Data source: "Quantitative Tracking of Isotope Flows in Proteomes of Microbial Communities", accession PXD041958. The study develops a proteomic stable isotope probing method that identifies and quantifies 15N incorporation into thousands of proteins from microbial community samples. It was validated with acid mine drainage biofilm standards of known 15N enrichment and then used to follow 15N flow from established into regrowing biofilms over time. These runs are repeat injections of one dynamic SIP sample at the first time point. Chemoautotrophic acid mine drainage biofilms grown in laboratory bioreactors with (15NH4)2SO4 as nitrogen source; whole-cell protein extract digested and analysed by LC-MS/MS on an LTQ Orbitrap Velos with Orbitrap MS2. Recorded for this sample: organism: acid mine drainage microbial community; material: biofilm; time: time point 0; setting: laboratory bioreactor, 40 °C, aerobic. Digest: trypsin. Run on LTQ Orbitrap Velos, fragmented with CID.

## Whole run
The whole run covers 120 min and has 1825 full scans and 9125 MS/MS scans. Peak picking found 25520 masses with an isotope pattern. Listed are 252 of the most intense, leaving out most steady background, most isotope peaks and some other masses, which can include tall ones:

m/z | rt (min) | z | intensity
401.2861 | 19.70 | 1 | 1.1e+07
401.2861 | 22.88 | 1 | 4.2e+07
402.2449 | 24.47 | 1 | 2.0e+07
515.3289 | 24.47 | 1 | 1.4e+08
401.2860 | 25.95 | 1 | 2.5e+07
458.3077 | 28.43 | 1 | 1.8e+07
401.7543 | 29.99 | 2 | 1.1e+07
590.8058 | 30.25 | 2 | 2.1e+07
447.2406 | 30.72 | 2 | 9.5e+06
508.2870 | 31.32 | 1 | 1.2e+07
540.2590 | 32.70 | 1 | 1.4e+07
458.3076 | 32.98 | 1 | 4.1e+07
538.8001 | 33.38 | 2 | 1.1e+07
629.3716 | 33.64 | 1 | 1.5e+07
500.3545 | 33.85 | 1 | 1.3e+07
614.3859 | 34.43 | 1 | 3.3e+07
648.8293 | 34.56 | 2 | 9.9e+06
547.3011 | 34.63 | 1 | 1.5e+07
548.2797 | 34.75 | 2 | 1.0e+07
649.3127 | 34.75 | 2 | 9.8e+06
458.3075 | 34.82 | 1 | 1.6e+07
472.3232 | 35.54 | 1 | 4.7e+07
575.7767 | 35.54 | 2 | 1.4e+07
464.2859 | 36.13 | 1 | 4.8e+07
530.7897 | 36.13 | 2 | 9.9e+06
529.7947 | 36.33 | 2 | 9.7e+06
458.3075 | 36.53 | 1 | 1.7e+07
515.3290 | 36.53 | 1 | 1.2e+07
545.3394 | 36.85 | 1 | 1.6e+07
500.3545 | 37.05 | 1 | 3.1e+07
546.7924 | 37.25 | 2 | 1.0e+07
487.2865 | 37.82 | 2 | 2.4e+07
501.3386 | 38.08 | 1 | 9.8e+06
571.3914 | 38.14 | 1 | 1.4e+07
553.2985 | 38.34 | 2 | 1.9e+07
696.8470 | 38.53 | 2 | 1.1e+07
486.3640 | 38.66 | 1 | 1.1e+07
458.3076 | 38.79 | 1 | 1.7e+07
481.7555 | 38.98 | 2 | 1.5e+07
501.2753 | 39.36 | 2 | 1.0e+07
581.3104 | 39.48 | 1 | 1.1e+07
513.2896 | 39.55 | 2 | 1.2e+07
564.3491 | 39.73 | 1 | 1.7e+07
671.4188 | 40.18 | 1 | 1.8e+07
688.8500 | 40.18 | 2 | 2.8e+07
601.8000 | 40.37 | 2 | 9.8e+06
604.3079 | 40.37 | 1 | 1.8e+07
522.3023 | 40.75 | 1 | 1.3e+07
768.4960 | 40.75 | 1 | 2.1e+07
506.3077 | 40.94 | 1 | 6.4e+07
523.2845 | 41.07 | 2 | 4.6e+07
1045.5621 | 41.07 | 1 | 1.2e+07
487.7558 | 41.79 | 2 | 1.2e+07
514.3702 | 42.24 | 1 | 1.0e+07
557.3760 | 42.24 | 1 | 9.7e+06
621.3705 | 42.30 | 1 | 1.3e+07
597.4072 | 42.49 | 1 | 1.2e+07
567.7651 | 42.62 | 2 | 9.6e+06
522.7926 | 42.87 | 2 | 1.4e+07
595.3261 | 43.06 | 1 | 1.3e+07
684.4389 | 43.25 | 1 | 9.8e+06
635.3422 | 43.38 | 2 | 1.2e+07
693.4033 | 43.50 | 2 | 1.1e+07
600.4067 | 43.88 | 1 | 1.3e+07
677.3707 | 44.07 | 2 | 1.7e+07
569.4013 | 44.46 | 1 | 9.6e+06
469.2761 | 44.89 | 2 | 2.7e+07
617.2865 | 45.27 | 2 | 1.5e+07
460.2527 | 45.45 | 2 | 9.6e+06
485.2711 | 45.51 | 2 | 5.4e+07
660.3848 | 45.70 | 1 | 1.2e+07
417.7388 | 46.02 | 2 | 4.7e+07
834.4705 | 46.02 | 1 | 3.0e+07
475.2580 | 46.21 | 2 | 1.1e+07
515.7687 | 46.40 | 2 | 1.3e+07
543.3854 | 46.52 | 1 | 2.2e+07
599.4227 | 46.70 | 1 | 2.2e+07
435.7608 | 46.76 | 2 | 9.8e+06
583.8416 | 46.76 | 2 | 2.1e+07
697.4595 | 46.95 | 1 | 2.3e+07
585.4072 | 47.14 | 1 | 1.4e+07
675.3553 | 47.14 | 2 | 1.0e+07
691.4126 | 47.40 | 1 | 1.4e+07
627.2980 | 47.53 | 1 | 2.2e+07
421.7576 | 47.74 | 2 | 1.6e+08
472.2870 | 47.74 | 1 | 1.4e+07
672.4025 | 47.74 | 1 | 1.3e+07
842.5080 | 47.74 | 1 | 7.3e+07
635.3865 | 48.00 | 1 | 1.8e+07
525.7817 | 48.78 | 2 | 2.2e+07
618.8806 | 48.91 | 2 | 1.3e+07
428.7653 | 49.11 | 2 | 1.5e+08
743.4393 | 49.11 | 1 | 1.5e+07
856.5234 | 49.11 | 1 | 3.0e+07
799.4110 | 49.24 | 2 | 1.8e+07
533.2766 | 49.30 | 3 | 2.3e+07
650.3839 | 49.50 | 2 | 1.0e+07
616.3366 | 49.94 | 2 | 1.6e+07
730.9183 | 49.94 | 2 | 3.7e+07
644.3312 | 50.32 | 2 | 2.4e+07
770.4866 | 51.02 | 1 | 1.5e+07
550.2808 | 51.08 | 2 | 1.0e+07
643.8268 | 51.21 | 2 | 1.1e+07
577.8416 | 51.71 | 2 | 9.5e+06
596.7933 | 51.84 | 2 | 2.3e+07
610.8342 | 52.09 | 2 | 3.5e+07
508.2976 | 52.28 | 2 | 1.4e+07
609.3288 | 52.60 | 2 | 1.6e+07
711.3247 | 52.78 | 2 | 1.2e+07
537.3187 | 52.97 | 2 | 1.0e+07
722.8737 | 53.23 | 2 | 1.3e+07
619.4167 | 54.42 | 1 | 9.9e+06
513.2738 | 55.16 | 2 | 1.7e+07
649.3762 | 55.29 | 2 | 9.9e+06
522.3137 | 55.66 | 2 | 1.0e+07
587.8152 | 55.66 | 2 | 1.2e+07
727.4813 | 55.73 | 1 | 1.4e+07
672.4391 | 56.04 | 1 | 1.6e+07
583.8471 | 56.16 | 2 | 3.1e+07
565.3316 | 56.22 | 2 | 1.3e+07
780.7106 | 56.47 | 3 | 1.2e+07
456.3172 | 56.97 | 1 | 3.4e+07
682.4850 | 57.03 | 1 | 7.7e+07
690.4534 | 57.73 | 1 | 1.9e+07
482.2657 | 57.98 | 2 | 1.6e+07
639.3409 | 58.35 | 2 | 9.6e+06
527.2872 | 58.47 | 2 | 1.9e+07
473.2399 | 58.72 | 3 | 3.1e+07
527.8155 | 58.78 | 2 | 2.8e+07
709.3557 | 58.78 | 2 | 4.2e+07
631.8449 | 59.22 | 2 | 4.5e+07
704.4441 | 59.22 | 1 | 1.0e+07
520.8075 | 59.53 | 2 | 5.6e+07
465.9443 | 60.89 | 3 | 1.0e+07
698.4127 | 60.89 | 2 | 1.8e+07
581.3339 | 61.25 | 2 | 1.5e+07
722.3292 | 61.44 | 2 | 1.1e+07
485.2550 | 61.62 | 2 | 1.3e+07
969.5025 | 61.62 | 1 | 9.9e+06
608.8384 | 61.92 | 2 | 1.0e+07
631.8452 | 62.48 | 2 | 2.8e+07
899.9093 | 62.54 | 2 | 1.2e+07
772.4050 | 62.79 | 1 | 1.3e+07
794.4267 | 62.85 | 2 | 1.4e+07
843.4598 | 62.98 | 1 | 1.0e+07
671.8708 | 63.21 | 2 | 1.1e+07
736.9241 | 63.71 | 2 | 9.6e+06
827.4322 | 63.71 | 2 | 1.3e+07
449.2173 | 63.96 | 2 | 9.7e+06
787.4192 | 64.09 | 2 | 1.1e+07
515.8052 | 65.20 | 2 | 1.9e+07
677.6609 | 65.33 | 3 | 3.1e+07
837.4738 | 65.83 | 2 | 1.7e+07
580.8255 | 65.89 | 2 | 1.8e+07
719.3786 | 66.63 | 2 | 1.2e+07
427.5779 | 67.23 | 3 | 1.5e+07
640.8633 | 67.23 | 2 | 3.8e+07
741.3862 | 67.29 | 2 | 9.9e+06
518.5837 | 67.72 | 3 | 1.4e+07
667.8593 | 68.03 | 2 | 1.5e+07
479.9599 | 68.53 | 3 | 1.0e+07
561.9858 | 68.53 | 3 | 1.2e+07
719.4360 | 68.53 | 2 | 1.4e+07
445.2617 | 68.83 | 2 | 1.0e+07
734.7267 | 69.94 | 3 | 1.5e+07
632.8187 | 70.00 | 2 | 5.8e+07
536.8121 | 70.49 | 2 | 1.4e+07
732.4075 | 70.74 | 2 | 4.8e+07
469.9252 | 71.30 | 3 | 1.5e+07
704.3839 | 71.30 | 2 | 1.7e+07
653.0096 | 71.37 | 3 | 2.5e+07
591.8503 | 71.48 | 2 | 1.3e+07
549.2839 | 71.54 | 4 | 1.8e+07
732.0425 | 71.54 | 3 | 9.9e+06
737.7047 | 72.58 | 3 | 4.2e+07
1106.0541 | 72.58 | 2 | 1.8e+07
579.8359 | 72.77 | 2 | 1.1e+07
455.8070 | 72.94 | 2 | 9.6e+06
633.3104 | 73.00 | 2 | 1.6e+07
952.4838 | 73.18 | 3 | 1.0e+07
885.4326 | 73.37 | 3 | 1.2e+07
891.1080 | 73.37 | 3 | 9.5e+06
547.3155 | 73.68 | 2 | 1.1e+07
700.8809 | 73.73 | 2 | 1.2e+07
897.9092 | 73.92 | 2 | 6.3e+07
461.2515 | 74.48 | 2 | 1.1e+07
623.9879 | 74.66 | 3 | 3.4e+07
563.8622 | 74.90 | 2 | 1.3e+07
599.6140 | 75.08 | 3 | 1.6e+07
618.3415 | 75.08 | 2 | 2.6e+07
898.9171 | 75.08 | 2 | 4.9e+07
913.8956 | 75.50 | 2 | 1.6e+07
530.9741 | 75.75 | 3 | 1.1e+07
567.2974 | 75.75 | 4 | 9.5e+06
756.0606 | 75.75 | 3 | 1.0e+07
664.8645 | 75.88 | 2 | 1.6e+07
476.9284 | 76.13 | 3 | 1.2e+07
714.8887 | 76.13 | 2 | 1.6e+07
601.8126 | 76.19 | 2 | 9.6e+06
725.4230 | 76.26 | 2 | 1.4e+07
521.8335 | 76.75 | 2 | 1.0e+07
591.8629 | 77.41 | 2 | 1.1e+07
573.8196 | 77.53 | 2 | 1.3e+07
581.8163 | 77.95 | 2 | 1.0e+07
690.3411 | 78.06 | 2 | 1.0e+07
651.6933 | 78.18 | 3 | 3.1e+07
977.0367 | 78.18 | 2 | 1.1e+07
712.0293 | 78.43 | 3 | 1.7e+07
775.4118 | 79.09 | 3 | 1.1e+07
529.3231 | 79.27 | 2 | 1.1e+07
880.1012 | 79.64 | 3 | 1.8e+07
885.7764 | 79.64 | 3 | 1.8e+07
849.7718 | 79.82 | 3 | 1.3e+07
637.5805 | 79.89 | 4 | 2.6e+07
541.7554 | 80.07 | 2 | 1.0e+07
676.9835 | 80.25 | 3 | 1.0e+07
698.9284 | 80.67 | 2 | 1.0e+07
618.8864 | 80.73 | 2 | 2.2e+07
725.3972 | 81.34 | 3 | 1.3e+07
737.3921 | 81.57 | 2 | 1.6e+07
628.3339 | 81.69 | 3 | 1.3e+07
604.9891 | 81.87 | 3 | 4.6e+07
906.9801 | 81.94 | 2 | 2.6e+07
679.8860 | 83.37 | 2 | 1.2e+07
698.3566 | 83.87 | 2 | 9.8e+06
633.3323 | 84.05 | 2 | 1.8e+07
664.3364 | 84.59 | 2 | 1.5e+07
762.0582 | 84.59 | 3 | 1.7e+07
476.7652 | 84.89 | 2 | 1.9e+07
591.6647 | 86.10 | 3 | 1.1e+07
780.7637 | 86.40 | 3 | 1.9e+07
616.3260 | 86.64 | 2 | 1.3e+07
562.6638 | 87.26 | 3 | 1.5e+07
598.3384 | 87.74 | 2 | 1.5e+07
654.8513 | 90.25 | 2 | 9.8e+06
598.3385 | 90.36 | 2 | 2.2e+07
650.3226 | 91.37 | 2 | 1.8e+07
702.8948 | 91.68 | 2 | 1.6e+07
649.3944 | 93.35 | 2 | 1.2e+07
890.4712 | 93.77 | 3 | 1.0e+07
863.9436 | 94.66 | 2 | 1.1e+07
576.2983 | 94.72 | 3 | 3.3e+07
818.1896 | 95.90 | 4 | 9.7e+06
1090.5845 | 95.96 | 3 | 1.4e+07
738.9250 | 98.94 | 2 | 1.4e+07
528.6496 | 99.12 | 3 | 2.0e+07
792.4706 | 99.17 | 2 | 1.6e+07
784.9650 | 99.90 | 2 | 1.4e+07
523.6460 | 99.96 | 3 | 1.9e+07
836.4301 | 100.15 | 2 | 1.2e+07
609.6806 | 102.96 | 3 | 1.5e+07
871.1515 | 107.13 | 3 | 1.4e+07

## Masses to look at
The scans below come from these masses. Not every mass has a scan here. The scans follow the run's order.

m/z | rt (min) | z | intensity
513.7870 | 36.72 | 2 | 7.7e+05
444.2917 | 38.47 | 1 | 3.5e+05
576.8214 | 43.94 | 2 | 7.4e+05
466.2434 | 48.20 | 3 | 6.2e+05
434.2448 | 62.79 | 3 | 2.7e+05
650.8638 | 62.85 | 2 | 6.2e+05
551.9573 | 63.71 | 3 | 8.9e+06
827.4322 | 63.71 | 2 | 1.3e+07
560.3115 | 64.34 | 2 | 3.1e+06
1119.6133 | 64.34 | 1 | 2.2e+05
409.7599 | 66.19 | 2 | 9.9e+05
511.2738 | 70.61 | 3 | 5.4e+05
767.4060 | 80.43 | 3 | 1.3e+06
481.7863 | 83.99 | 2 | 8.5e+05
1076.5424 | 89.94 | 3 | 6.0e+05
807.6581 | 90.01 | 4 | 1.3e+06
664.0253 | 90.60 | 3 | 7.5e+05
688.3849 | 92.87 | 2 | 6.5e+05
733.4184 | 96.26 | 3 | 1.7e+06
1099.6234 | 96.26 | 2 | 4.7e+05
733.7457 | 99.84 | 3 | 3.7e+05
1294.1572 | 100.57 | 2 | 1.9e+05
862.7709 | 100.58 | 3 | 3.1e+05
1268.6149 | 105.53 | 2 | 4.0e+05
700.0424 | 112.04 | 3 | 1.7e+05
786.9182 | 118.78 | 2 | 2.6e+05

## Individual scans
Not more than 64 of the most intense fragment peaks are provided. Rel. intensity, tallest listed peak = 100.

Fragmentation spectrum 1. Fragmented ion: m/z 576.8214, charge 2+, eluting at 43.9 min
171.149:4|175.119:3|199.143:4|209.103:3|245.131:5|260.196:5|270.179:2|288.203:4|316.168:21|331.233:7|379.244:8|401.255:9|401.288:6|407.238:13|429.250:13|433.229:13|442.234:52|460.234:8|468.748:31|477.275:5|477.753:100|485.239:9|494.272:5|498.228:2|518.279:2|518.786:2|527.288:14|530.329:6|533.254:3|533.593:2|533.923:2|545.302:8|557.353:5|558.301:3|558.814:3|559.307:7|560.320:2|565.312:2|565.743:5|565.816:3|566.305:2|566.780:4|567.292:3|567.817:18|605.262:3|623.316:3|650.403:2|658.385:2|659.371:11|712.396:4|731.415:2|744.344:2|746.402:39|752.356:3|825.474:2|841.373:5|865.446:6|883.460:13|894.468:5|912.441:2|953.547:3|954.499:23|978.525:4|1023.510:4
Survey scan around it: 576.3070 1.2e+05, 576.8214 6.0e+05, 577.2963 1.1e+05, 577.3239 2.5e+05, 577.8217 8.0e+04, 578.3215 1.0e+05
Candidates, best first:
1. VVAHSQ(+0.98)Q(+0.98)LLR [99%]
Labelled peaks:
y(1)+: 175.119
y(2)+: 288.203
y(3)+: 401.288
y(4)+: 530.329
y(5)+: 659.371
y(6)+: 746.402
y(7)+: 883.460
y(7)++: 442.234
y(8)+: 954.499
y(8)++: 477.753
y(9)++: 527.288
b(2)+: 199.143
b(3)+: 270.179
b(4)+: 407.238
b(5)+: 494.272
b(6)+: 623.316
b(7)+: 752.356
b(8)+: 865.446
b(9)+: 978.525
y(8)-H2O++: 468.748
y(9)-H2O++: 518.279
a(2)+: 171.149
a(4)+: 379.244
prec-H2O++: 567.817
int AH: 209.103

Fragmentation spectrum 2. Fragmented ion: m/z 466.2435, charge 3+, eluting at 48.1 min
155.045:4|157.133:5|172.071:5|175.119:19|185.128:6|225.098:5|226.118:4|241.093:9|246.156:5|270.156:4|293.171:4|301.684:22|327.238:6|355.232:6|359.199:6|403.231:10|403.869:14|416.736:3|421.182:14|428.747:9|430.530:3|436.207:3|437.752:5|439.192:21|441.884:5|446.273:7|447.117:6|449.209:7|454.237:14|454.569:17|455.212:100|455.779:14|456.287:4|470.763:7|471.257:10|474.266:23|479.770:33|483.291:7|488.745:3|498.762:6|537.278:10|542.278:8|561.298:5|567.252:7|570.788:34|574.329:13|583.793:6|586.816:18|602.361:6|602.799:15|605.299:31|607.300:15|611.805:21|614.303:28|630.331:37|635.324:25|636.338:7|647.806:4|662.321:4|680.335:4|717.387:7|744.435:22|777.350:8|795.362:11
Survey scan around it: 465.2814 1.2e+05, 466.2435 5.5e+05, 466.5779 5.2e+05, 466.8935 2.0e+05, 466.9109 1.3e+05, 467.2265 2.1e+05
Candidates, best first:
1. HSVDQLDKALDR [99%]
Labelled peaks:
y(1)+: 175.119
y(3)+: 403.231
y(4)+: 474.266
y(5)+: 602.361
y(5)++: 301.684
y(6)+: 717.387
y(6)++: 359.199
y(8)++: 479.770
y(9)++: 537.278
y(10)++: 586.816
y(11)++: 630.331
b(2)+: 225.098
b(4)+: 439.192
b(5)+: 567.252
b(6)+: 680.335
b(7)+: 795.362
b(11)++: 611.805
y(5)-NH3++: 293.171
y(8)-H2O++: 470.763
y(8)-NH3++: 471.257
b(4)-H2O+: 421.182
b(6)-H2O+: 662.321
b(7)-H2O+: 777.350
b(9)-H2O++: 488.745
b(11)-H2O++: 602.799
int AL-CO: 157.133
int AL: 185.128

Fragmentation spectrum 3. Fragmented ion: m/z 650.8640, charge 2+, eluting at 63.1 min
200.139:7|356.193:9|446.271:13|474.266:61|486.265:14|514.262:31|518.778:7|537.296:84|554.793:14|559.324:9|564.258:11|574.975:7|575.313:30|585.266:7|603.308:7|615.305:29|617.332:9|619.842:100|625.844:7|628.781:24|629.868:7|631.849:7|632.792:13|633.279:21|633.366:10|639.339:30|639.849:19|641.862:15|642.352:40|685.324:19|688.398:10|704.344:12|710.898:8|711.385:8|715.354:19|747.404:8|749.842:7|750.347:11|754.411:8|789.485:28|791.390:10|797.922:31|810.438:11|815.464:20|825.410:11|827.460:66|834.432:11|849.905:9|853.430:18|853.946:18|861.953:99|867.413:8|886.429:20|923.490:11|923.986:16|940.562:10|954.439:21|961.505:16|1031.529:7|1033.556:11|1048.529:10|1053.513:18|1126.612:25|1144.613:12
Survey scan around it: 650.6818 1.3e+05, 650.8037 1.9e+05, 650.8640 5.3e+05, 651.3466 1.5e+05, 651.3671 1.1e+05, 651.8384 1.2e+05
Candidates, best first:
1. RLSEVLEIGER [90%]
Labelled peaks:
y(4)+: 474.266
y(5)+: 603.308
y(7)+: 815.464
y(9)+: 1031.529
y(10)+: 1144.613
b(4)+: 486.265
b(7)+: 827.460
b(8)+: 940.562
b(10)+: 1126.612
b(7)-NH3+: 810.438
b(10)-H2O++: 554.793
prec-H2O++: 641.862
prec-NH3++: 642.352

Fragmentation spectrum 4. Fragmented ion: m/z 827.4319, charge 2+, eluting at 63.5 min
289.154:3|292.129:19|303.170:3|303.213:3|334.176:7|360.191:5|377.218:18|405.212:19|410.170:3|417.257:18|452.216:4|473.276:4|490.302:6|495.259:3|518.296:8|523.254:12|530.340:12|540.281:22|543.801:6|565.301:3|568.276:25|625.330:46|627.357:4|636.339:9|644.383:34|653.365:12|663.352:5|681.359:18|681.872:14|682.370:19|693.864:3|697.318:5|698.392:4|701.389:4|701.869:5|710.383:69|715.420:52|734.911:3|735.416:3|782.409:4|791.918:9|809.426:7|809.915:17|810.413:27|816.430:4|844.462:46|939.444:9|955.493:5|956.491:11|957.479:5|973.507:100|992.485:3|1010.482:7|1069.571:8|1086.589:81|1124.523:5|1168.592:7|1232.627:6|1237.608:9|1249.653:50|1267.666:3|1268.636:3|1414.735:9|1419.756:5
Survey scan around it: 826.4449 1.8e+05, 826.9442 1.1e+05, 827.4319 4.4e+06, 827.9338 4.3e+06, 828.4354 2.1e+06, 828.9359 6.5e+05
Candidates, best first:
1. AYGLYIEEANINKR [99%]
Labelled peaks:
y(2)+: 303.213
y(3)+: 417.257
y(4)+: 530.340
y(5)+: 644.383
y(6)+: 715.420
y(7)+: 844.462
y(8)+: 973.507
y(9)+: 1086.589
y(9)++: 543.801
y(10)+: 1249.653
y(10)++: 625.330
y(11)++: 681.872
y(12)+: 1419.756
y(12)++: 710.383
y(13)++: 791.918
b(3)+: 292.129
b(4)+: 405.212
b(5)+: 568.276
b(6)+: 681.359
b(8)+: 939.444
b(9)+: 1010.482
b(10)+: 1124.523
b(11)+: 1237.608
y(5)-NH3+: 627.357
y(6)-NH3+: 698.392
y(8)-H2O+: 955.493
y(9)-NH3+: 1069.571
y(10)-NH3+: 1232.627
y(12)-NH3++: 701.869
b(6)-H2O+: 663.352
a(4)+: 377.218
a(5)+: 540.281
a(6)+: 653.365
int YGL: 334.176
y(11)++ iso1: 682.370

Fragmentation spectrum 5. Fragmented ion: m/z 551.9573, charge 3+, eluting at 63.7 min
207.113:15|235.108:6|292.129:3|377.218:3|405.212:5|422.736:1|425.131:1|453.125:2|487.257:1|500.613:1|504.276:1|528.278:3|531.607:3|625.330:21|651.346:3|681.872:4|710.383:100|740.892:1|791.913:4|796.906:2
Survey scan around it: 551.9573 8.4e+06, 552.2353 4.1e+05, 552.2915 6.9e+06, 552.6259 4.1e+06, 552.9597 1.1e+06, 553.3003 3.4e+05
Same neutral mass as scan 4, at another charge and at about the same time. Shared peaks include scan 4's b(3)+, b(4)+, y(10)++, y(11)++, y(12)++ and y(13)++.
Candidates, best first:
1. AYGLYIEEANINKR [90%]
Labelled peaks:
y(7)++: 422.736
y(8)++: 487.257
y(10)++: 625.330
y(11)++: 681.872
y(12)++: 710.383
y(13)++: 791.913
y(13)+++: 528.278
b(2)+: 235.108
b(3)+: 292.129
b(4)+: 405.212
a(2)+: 207.113
a(4)+: 377.218

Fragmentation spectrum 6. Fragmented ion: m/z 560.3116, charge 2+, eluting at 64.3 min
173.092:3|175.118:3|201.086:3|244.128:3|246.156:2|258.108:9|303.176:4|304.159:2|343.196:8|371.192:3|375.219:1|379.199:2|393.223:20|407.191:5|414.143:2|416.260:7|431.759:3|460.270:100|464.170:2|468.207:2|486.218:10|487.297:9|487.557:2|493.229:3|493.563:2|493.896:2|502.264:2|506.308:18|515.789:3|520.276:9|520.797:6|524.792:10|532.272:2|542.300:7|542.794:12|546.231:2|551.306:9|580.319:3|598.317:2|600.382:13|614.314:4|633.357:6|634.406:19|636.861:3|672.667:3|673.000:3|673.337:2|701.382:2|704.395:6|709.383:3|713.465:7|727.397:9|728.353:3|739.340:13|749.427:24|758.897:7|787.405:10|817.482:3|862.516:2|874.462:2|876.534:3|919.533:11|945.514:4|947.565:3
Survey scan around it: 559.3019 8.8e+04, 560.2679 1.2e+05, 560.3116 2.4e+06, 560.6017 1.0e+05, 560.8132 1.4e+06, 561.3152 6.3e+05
Candidates, best first:
1. AEGLDKIFAR [99%]
Labelled peaks:
y(1)+: 175.118
y(2)+: 246.156
y(3)+: 393.223
y(4)+: 506.308
y(5)+: 634.406
y(6)+: 749.427
y(6)++: 375.219
y(7)+: 862.516
y(7)++: 431.759
y(8)+: 919.533
y(8)++: 460.270
y(9)++: 524.792
b(2)+: 201.086
b(3)+: 258.108
b(4)+: 371.192
b(5)+: 486.218
b(6)+: 614.314
b(7)+: 727.397
b(8)+: 874.462
y(9)-H2O++: 515.789
b(5)-H2O+: 468.207
b(7)-H2O+: 709.383
a(2)+: 173.092
a(4)+: 343.196
prec-H2O++: 551.306
int DK: 244.128

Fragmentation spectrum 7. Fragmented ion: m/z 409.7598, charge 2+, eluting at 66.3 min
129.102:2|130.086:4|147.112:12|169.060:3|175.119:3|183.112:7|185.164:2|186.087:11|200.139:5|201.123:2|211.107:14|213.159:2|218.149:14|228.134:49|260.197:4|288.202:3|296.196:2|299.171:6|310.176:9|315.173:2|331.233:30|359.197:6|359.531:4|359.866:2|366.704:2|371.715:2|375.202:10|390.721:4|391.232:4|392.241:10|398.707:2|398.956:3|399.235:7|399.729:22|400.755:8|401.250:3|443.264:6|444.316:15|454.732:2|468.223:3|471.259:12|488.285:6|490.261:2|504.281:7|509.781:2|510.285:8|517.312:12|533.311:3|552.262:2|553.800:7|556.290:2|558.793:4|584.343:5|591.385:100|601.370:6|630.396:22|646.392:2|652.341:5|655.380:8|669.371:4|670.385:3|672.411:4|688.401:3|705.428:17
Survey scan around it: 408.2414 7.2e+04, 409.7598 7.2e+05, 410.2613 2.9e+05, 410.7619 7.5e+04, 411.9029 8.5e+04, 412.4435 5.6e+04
Candidates, best first:
1. LNFIIAK [99%]
Labelled peaks:
y(1)+: 147.112
y(2)+: 218.149
y(3)+: 331.233
y(4)+: 444.316
y(5)+: 591.385
y(5)++: 296.196
y(6)+: 705.428
b(2)+: 228.134
b(3)+: 375.202
b(4)+: 488.285
b(5)+: 601.370
b(6)+: 672.411
y(1)-H2O+: 129.102
y(1)-NH3+: 130.086
y(2)-NH3+: 201.123
y(6)-NH3+: 688.401
b(2)-NH3+: 211.107
b(4)-NH3+: 471.259
b(5)-NH3+: 584.343
b(6)-NH3+: 655.380
a(2)+: 200.139
prec-H2O++: 400.755
prec-NH3++: 401.250

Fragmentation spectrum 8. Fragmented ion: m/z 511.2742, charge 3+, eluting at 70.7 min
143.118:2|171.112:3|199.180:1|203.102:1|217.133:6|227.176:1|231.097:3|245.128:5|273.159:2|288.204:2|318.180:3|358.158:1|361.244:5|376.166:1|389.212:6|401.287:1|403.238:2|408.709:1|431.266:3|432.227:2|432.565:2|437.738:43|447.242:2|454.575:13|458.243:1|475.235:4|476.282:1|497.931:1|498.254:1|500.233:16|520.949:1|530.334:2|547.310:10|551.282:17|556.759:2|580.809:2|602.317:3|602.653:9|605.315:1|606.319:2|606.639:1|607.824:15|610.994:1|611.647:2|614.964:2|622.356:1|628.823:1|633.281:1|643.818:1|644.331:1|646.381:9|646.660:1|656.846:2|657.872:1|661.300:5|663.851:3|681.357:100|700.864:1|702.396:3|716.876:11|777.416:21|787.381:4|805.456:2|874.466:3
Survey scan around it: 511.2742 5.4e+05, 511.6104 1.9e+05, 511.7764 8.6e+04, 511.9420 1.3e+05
Candidates, best first:
1. VAFIWVPEKGEEK [85%]
2. anything else [15%]
Labelled peaks:
y(3)++: 203.102
y(7)++: 408.709
y(8)++: 458.243
y(9)++: 551.282
y(10)++: 607.824
y(11)++: 681.357
y(11)+++: 454.575
y(12)++: 716.876
b(2)+: 171.112
b(3)+: 318.180
b(4)+: 431.266
a(2)+: 143.118
int FIW: 447.242

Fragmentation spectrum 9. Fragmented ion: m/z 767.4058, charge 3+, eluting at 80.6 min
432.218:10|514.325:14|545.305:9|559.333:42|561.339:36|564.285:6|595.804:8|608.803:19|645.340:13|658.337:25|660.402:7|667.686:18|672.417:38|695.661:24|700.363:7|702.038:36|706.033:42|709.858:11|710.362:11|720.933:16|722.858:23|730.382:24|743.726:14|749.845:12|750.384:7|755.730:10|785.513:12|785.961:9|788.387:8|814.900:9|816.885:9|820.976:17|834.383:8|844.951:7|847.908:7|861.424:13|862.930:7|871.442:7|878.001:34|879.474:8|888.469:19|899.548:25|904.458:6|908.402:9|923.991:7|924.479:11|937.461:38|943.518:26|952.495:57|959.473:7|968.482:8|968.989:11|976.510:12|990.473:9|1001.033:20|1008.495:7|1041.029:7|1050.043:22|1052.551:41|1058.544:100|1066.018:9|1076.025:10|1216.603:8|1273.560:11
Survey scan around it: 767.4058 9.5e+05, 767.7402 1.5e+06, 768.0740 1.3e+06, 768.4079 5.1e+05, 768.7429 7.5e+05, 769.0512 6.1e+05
Candidates, best first:
1. ALDDMNAEGKLDKNLIWVVR [99%]
Labelled peaks:
y(4)+: 559.333
y(5)+: 672.417
y(7)+: 899.548
y(8)++: 514.325
y(12)++: 720.933
y(14)++: 820.976
y(15)++: 878.001
y(16)++: 943.518
y(17)++: 1001.033
y(17)+++: 667.686
y(18)++: 1058.544
y(18)+++: 706.033
y(19)+++: 743.726
b(12)+: 1273.560
b(15)++: 814.900
b(16)++: 871.442
b(14)-NH3++: 749.845
b(16)-NH3++: 862.930

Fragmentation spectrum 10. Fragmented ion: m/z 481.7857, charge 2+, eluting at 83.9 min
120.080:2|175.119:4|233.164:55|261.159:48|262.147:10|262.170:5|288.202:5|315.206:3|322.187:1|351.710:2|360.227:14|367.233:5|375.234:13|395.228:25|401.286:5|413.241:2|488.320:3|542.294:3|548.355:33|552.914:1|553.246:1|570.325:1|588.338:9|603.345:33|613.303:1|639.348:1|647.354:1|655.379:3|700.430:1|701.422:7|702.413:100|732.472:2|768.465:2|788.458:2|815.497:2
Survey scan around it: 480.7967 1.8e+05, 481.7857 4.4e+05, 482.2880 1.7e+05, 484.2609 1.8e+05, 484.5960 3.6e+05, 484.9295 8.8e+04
Candidates, best first:
1. FLVDLLSR [99%]
Labelled peaks:
y(1)+: 175.119
y(3)+: 375.234
y(4)+: 488.320
y(5)+: 603.345
y(6)+: 702.413
y(6)++: 351.710
y(7)+: 815.497
b(2)+: 261.159
b(3)+: 360.227
b(5)+: 588.338
b(6)+: 701.422
b(7)+: 788.458
b(5)-H2O+: 570.325
a(2)+: 233.164
Imm-F: 120.080

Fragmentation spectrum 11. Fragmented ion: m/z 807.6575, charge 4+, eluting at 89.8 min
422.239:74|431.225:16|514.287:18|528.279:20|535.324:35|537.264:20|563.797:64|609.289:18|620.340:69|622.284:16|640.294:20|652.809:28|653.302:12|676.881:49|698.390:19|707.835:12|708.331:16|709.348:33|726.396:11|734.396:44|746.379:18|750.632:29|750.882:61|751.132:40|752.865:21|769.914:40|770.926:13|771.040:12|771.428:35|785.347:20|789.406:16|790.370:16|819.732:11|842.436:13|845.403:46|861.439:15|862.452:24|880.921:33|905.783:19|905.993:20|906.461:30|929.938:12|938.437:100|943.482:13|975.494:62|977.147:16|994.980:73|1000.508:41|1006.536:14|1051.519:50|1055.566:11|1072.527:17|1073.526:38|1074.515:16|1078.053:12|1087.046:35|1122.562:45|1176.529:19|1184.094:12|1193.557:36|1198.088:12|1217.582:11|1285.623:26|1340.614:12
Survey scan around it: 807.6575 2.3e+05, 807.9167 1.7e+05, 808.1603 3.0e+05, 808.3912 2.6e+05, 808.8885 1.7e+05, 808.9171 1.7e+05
Candidates, best first:
1. VEATIKEFHALLDAANSLSGSPDLSNEDRK [99%]
Labelled peaks:
y(7)+: 861.439
y(7)++: 431.225
y(9)+: 1073.526
y(9)++: 537.264
y(11)+: 1217.582
y(11)++: 609.289
y(12)++: 652.809
y(13)++: 709.348
y(14)++: 752.865
y(16)++: 845.403
y(17)++: 880.921
y(18)++: 938.437
y(19)++: 994.980
y(20)++: 1051.519
y(21)++: 1087.046
y(23)+++: 819.732
y(28)+++: 1000.508
y(28)++++: 750.632
b(5)+: 514.287
b(7)+: 771.428
b(9)++: 528.279
b(10)++: 563.797
b(11)++: 620.340
b(12)++: 676.881
b(13)++: 734.396
b(14)++: 769.914
b(16)++: 862.452
b(21)++: 1078.053
b(23)++: 1184.094
y(28)++++ iso1: 750.882
y(28)++++ iso2: 751.132

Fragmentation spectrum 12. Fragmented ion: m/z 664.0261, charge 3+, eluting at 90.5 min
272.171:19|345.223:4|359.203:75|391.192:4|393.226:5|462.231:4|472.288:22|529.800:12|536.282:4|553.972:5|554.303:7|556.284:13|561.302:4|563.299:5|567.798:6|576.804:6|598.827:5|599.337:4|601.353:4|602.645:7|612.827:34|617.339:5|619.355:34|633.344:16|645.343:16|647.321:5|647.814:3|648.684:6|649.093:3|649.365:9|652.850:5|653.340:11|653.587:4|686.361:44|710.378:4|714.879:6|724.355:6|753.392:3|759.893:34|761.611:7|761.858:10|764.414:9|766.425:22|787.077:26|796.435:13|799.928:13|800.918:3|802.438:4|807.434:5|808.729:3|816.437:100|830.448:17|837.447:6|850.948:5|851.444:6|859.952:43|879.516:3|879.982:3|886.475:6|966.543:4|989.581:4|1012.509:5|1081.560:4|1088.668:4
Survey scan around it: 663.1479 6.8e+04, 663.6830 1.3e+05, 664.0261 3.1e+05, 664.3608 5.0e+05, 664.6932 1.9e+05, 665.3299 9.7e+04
Candidates, best first:
1. KGQ(+0.98)IITDPQELFFLSPR [75%]
2. anything else [25%]
Labelled peaks:
y(2)+: 272.171
y(3)+: 359.203
y(4)+: 472.288
y(5)+: 619.355
y(6)+: 766.425
y(7)+: 879.516
y(10)++: 617.339
b(10)++: 556.284
b(11)++: 612.827
b(12)++: 686.361
b(13)++: 759.893
b(14)++: 816.437
b(15)++: 859.952
b(14)-H2O++: 807.434
b(15)-H2O++: 850.948
b(15)-NH3++: 851.444

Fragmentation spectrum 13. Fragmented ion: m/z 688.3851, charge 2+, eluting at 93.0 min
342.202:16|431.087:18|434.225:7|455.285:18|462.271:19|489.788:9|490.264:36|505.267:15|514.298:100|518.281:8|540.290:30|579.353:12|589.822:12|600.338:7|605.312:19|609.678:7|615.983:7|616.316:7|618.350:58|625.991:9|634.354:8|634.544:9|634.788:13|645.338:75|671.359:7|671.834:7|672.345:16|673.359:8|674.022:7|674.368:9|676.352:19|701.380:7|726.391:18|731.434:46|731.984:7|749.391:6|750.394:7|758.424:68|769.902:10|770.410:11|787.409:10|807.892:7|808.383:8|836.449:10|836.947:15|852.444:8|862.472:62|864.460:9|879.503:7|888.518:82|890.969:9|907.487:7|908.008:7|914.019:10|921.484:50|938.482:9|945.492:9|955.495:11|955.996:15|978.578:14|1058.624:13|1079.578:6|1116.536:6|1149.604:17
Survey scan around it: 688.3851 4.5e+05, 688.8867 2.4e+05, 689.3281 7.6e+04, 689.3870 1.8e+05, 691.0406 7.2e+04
Candidates, best first:
1. IIDLYIMPELR [99%]
Labelled peaks:
y(4)+: 514.298
y(5)+: 645.338
y(6)+: 758.424
y(7)+: 921.484
y(9)+: 1149.604
b(3)+: 342.202
b(4)+: 455.285
b(5)+: 618.350
b(6)+: 731.434
b(7)+: 862.472
b(5)-H2O+: 600.338
int IDLY: 505.267

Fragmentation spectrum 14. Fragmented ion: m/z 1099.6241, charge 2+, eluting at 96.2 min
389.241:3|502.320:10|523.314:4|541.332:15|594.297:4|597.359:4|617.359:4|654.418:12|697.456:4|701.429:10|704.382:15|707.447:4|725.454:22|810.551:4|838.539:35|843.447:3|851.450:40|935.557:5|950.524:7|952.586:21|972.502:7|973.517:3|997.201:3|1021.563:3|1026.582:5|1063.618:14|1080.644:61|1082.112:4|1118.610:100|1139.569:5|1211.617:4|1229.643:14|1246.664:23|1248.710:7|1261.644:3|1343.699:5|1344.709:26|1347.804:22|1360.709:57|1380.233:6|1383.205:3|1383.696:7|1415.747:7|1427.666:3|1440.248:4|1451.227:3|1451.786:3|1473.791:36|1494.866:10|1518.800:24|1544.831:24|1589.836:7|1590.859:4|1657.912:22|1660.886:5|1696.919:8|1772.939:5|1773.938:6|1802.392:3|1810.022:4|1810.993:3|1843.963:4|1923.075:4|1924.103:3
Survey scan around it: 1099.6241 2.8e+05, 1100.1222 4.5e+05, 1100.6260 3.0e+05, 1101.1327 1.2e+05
Candidates, best first:
1. KILADLALNQPAVFSDLLEK [99%]
Labelled peaks:
y(3)+: 389.241
y(4)+: 502.320
y(5)+: 617.359
y(6)+: 704.382
y(7)+: 851.450
y(8)+: 950.524
y(9)+: 1021.563
y(10)+: 1118.610
y(11)+: 1246.664
y(12)+: 1360.709
y(13)+: 1473.791
y(14)+: 1544.831
y(15)+: 1657.912
y(16)+: 1772.939
y(17)+: 1843.963
b(5)+: 541.332
b(6)+: 654.418
b(7)+: 725.454
b(8)+: 838.539
b(9)+: 952.586
b(10)+: 1080.644
b(12)+: 1248.710
b(13)+: 1347.804
b(14)+: 1494.866
b(16)+: 1696.919
b(17)+: 1810.022
b(18)+: 1923.075
b(19)++: 1026.582
y(11)-NH3+: 1229.643
y(12)-NH3+: 1343.699
b(5)-H2O+: 523.314
b(7)-H2O+: 707.447
b(9)-NH3+: 935.557
b(10)-NH3+: 1063.618
a(7)+: 697.456
y(16)+ iso1: 1773.938

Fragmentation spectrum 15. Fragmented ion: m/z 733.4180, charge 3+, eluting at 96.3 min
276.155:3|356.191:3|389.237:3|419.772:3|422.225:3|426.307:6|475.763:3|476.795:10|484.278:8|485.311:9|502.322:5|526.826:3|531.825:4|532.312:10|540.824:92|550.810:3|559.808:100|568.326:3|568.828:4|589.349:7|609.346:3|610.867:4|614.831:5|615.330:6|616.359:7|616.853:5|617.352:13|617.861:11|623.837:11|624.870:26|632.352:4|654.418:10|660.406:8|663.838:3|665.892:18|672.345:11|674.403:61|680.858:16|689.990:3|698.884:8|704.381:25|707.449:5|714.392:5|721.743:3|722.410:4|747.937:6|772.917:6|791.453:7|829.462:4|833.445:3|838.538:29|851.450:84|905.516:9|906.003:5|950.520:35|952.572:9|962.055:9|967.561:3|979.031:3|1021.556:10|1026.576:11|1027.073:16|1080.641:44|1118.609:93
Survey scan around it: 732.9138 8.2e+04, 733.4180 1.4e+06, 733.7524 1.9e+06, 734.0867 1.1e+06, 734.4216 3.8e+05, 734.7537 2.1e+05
Same neutral mass as scan 14, at another charge and at about the same time. Shared peaks include scan 14's y(3)+, y(4)+, y(5)+, y(6)+, y(7)+, y(8)+, y(9)+ and y(10)+.
Candidates, best first:
1. KILADLALNQPAVFSDLLEK [99%]
Labelled peaks:
y(2)+: 276.155
y(3)+: 389.237
y(4)+: 502.322
y(5)+: 617.352
y(6)+: 704.381
y(7)+: 851.450
y(8)+: 950.520
y(8)++: 475.763
y(9)+: 1021.556
y(10)+: 1118.609
y(10)++: 559.808
y(11)++: 623.837
y(12)++: 680.858
y(14)++: 772.917
y(15)++: 829.462
y(18)++: 979.031
b(4)+: 426.307
b(6)+: 654.418
b(8)+: 838.538
b(8)++: 419.772
b(9)++: 476.795
b(10)+: 1080.641
b(10)++: 540.824
b(11)++: 589.349
b(12)++: 624.870
b(13)++: 674.403
b(14)++: 747.937
b(15)++: 791.453
b(17)++: 905.516
b(18)++: 962.055
b(19)++: 1026.576
y(7)-H2O+: 833.445
y(11)-H2O++: 614.831
y(11)-NH3++: 615.330
y(12)-NH3++: 672.345
y(19)-NH3++: 1027.073
b(7)-H2O+: 707.449
b(10)-NH3++: 532.312
b(12)-NH3++: 616.359
b(13)-NH3++: 665.892
int LNQ: 356.191

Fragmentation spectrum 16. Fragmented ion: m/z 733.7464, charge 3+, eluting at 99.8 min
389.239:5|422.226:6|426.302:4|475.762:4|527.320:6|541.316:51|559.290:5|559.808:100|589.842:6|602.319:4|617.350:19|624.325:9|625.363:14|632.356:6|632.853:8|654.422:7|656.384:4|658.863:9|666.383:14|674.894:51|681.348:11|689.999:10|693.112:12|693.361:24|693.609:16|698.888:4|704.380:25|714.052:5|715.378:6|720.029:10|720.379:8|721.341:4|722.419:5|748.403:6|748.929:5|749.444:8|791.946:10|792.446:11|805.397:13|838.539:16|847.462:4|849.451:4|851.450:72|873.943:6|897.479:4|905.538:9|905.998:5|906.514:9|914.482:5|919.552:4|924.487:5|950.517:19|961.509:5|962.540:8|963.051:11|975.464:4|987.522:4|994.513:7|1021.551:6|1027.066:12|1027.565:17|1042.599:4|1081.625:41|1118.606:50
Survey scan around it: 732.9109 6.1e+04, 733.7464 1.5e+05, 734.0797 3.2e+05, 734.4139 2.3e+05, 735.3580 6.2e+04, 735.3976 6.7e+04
Compared with scan 14, the neutral mass is about 0.98 Da heavier. The peaks in common include scan 14's b(8)+, y(3)+, y(5)+, y(6)+, y(7)+, y(8)+, y(9)+ and y(10)+. Shifted by that mass, divided by the ion's charge: scan 14's b(10)+ to 1081.625, b(19)++ to 1027.066.
Candidates, best first:
1. KILADLALNQ(+0.98)PAVFSDLLEK [85%]
2. KILADLALN(+0.98)QPAVFSDLLEK [10%]
The peaks do not settle the modification site.
Labelled peaks under the best match:
y(3)+: 389.239
y(5)+: 617.350
y(6)+: 704.380
y(7)+: 851.450
y(8)+: 950.517
y(8)++: 475.762
y(9)+: 1021.551
y(10)+: 1118.606
y(10)++: 559.808
y(11)++: 624.325
y(12)++: 681.348
b(4)+: 426.302
b(6)+: 654.422
b(8)+: 838.539
b(10)+: 1081.625
b(10)++: 541.316
b(11)++: 589.842
b(12)++: 625.363
b(13)++: 674.894
b(15)++: 791.946
b(16)++: 849.451
b(17)++: 905.998
b(18)++: 962.540
b(19)++: 1027.066
y(19)-NH3++: 1027.565
b(13)-NH3++: 666.383
b(17)-NH3++: 897.479
b(15)++ iso1: 792.446

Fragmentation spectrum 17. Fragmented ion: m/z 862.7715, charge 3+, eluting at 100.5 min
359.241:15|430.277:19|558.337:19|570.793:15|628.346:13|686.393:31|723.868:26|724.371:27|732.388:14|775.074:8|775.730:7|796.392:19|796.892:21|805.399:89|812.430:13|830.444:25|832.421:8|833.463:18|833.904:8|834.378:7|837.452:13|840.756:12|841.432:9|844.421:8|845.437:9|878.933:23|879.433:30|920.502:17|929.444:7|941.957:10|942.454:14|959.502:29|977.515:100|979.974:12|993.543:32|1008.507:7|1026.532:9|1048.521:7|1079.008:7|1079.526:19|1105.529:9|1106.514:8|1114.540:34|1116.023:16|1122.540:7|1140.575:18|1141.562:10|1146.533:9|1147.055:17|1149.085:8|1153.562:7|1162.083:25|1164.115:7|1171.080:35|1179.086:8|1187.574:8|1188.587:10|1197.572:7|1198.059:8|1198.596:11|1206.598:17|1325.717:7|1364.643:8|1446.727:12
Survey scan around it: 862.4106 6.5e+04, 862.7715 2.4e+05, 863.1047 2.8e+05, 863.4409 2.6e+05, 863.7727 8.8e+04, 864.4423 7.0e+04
Candidates, best first:
1. IVLCQATTFPGSDLYGSFQQALAR [99%]
Labelled peaks:
y(3)+: 359.241
y(4)+: 430.277
y(5)+: 558.337
y(6)+: 686.393
y(7)+: 833.463
y(8)+: 920.502
y(10)+: 1140.575
y(10)++: 570.793
y(15)++: 805.399
y(16)++: 878.933
y(17)++: 929.444
y(18)++: 979.974
y(20)++: 1079.526
y(22)++: 1187.574
b(6)+: 628.346
b(8)+: 830.444
b(9)+: 977.515
b(14)+: 1446.727
y(15)-H2O++: 796.392
y(15)-NH3++: 796.892
b(8)-H2O+: 812.430
b(9)-H2O+: 959.502
y(16)++ iso1: 879.433

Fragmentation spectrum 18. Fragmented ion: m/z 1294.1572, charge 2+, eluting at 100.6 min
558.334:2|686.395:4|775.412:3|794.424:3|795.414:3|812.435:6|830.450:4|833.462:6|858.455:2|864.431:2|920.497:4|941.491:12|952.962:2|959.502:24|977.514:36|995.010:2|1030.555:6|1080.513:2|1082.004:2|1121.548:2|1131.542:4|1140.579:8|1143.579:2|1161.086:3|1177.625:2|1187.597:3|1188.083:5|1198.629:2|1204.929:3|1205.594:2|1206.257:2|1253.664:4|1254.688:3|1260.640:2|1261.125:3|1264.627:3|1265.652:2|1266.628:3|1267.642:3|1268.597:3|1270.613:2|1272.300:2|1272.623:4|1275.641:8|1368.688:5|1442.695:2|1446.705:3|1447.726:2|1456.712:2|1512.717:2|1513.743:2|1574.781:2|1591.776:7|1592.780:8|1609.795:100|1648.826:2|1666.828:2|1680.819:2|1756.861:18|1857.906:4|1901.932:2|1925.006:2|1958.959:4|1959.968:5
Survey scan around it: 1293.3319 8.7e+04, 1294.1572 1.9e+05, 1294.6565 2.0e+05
Candidates, best first:
1. IVLCQATTFPGSDLYGSFQQALAR selected as M+1 [99%]
Labelled peaks:
y(5)+: 558.334
y(6)+: 686.395
y(7)+: 833.462
y(8)+: 920.497
y(10)+: 1140.579
y(11)+: 1253.664
y(12)+: 1368.688
y(16)+: 1756.861
y(17)+: 1857.906
y(18)+: 1958.959
b(8)+: 830.450
b(9)+: 977.514
b(15)+: 1609.795
b(16)+: 1666.828
b(8)-H2O+: 812.435
b(9)-H2O+: 959.502
b(15)-H2O+: 1591.776
b(15)-NH3+: 1592.780
b(16)-H2O+: 1648.826
y(18)+ iso1: 1959.968

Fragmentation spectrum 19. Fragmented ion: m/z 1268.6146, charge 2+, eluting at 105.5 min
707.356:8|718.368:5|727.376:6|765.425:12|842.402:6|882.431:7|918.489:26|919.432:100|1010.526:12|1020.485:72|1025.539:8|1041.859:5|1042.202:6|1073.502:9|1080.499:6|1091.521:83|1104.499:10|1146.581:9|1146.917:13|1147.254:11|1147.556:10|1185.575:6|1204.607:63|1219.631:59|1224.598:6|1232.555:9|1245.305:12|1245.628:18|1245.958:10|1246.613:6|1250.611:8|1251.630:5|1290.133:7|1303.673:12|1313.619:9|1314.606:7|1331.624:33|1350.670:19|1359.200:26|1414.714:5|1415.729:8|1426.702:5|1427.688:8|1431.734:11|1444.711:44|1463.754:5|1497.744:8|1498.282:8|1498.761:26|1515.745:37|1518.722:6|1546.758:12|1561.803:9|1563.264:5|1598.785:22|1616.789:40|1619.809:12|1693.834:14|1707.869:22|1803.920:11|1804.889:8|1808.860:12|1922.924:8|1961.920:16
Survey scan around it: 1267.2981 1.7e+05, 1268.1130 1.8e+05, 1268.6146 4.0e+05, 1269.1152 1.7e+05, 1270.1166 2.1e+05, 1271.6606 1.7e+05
Candidates, best first:
1. IQEGWLDFDQVIATPDMMAAVGK selected as M+1 [99%]
Labelled peaks:
y(7)+: 707.356
y(9)+: 919.432
y(10)+: 1020.485
y(11)+: 1091.521
y(12)+: 1204.607
y(13)+: 1303.673
y(14)+: 1431.734
y(15)+: 1546.758
y(16)+: 1693.834
y(17)+: 1808.860
b(6)+: 727.376
b(7)+: 842.402
b(9)+: 1104.499
b(10)+: 1232.555
b(11)+: 1331.624
b(12)+: 1444.711
b(13)+: 1515.745
b(14)+: 1616.789
y(11)-H2O+: 1073.502
y(14)-NH3+: 1414.714
b(11)-H2O+: 1313.619
b(11)-NH3+: 1314.606
b(12)-H2O+: 1426.702
b(12)-NH3+: 1427.688
b(13)-H2O+: 1497.744
b(14)-H2O+: 1598.785
y(14)-NH3+ iso1: 1415.729

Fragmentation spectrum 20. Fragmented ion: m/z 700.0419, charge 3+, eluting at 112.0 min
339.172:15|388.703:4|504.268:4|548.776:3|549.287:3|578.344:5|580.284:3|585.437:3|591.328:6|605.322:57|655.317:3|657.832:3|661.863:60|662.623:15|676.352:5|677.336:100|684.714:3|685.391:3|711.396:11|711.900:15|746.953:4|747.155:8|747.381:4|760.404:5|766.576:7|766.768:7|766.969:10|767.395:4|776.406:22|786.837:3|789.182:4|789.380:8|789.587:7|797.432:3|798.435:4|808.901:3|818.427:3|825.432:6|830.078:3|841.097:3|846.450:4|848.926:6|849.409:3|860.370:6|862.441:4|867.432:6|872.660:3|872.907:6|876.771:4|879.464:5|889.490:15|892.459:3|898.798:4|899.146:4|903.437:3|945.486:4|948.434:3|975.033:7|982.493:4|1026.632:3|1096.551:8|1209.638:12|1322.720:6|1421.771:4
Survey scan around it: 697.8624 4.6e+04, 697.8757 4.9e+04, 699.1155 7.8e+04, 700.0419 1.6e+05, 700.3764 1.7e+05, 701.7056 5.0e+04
Candidates, best first:
1. TPEEILEGLGGILVPGGFGSR [90%]
Labelled peaks:
y(6)+: 580.284
y(7)+: 677.336
y(7)++: 339.172
y(8)+: 776.406
y(8)++: 388.703
y(9)+: 889.490
b(11)+: 1096.551
b(12)+: 1209.638
b(13)+: 1322.720

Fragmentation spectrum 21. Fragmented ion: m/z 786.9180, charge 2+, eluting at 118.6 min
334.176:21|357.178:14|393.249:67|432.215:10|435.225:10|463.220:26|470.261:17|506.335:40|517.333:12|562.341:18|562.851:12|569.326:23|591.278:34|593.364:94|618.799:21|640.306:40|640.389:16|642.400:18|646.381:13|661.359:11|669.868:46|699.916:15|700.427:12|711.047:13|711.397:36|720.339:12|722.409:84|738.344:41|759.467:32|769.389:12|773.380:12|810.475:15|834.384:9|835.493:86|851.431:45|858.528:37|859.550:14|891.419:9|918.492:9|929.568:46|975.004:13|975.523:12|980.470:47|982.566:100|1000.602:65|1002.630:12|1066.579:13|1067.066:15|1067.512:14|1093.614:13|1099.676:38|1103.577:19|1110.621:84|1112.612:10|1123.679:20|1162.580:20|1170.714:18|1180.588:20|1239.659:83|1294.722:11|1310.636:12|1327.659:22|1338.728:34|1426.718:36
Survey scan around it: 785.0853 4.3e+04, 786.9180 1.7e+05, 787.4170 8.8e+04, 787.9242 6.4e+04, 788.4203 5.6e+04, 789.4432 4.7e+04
Candidates, best first:
1. YAVEQFLESLFVK [99%]
Labelled peaks:
y(3)+: 393.249
y(4)+: 506.335
y(5)+: 593.364
y(6)+: 722.409
y(7)+: 835.493
y(8)+: 982.566
y(9)+: 1110.621
y(10)+: 1239.659
y(11)+: 1338.728
y(11)++: 669.868
b(3)+: 334.176
b(4)+: 463.220
b(5)+: 591.278
b(6)+: 738.344
b(7)+: 851.431
b(8)+: 980.470
b(9)+: 1067.512
b(10)+: 1180.588
b(11)+: 1327.659
b(12)+: 1426.718
y(11)-NH3++: 661.359
b(6)-H2O+: 720.339
b(10)-H2O+: 1162.580
b(11)-NH3+: 1310.636
a(4)+: 435.225
int VEQ: 357.178

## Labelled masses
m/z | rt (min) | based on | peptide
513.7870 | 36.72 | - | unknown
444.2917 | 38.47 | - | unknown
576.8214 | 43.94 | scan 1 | VVAHSQ(+0.98)Q(+0.98)LLR
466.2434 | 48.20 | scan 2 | HSVDQLDKALDR
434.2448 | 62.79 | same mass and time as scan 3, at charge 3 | RLSEVLEIGER
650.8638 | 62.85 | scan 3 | RLSEVLEIGER
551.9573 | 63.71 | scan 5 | AYGLYIEEANINKR
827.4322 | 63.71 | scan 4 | AYGLYIEEANINKR
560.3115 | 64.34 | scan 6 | AEGLDKIFAR
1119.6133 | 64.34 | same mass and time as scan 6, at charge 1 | AEGLDKIFAR
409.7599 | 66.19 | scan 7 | LNFIIAK
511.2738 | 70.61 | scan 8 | VAFIWVPEKGEEK
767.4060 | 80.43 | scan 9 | ALDDMNAEGKLDKNLIWVVR
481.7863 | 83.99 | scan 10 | FLVDLLSR
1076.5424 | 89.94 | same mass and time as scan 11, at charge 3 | VEATIKEFHALLDAANSLSGSPDLSNEDRK
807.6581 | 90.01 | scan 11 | VEATIKEFHALLDAANSLSGSPDLSNEDRK
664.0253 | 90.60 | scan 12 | KGQ(+0.98)IITDPQELFFLSPR (uncertain)
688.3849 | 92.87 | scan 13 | IIDLYIMPELR
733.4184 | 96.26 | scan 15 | KILADLALNQPAVFSDLLEK
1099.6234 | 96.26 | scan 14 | KILADLALNQPAVFSDLLEK
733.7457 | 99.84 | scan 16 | KILADLALNQ(+0.98)PAVFSDLLEK (site uncertain)
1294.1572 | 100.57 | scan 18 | IVLCQATTFPGSDLYGSFQQALAR selected as M+1
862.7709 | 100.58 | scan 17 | IVLCQATTFPGSDLYGSFQQALAR
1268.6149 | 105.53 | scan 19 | IQEGWLDFDQVIATPDMMAAVGK selected as M+1
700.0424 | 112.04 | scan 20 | TPEEILEGLGGILVPGGFGSR
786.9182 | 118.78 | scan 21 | YAVEQFLESLFVK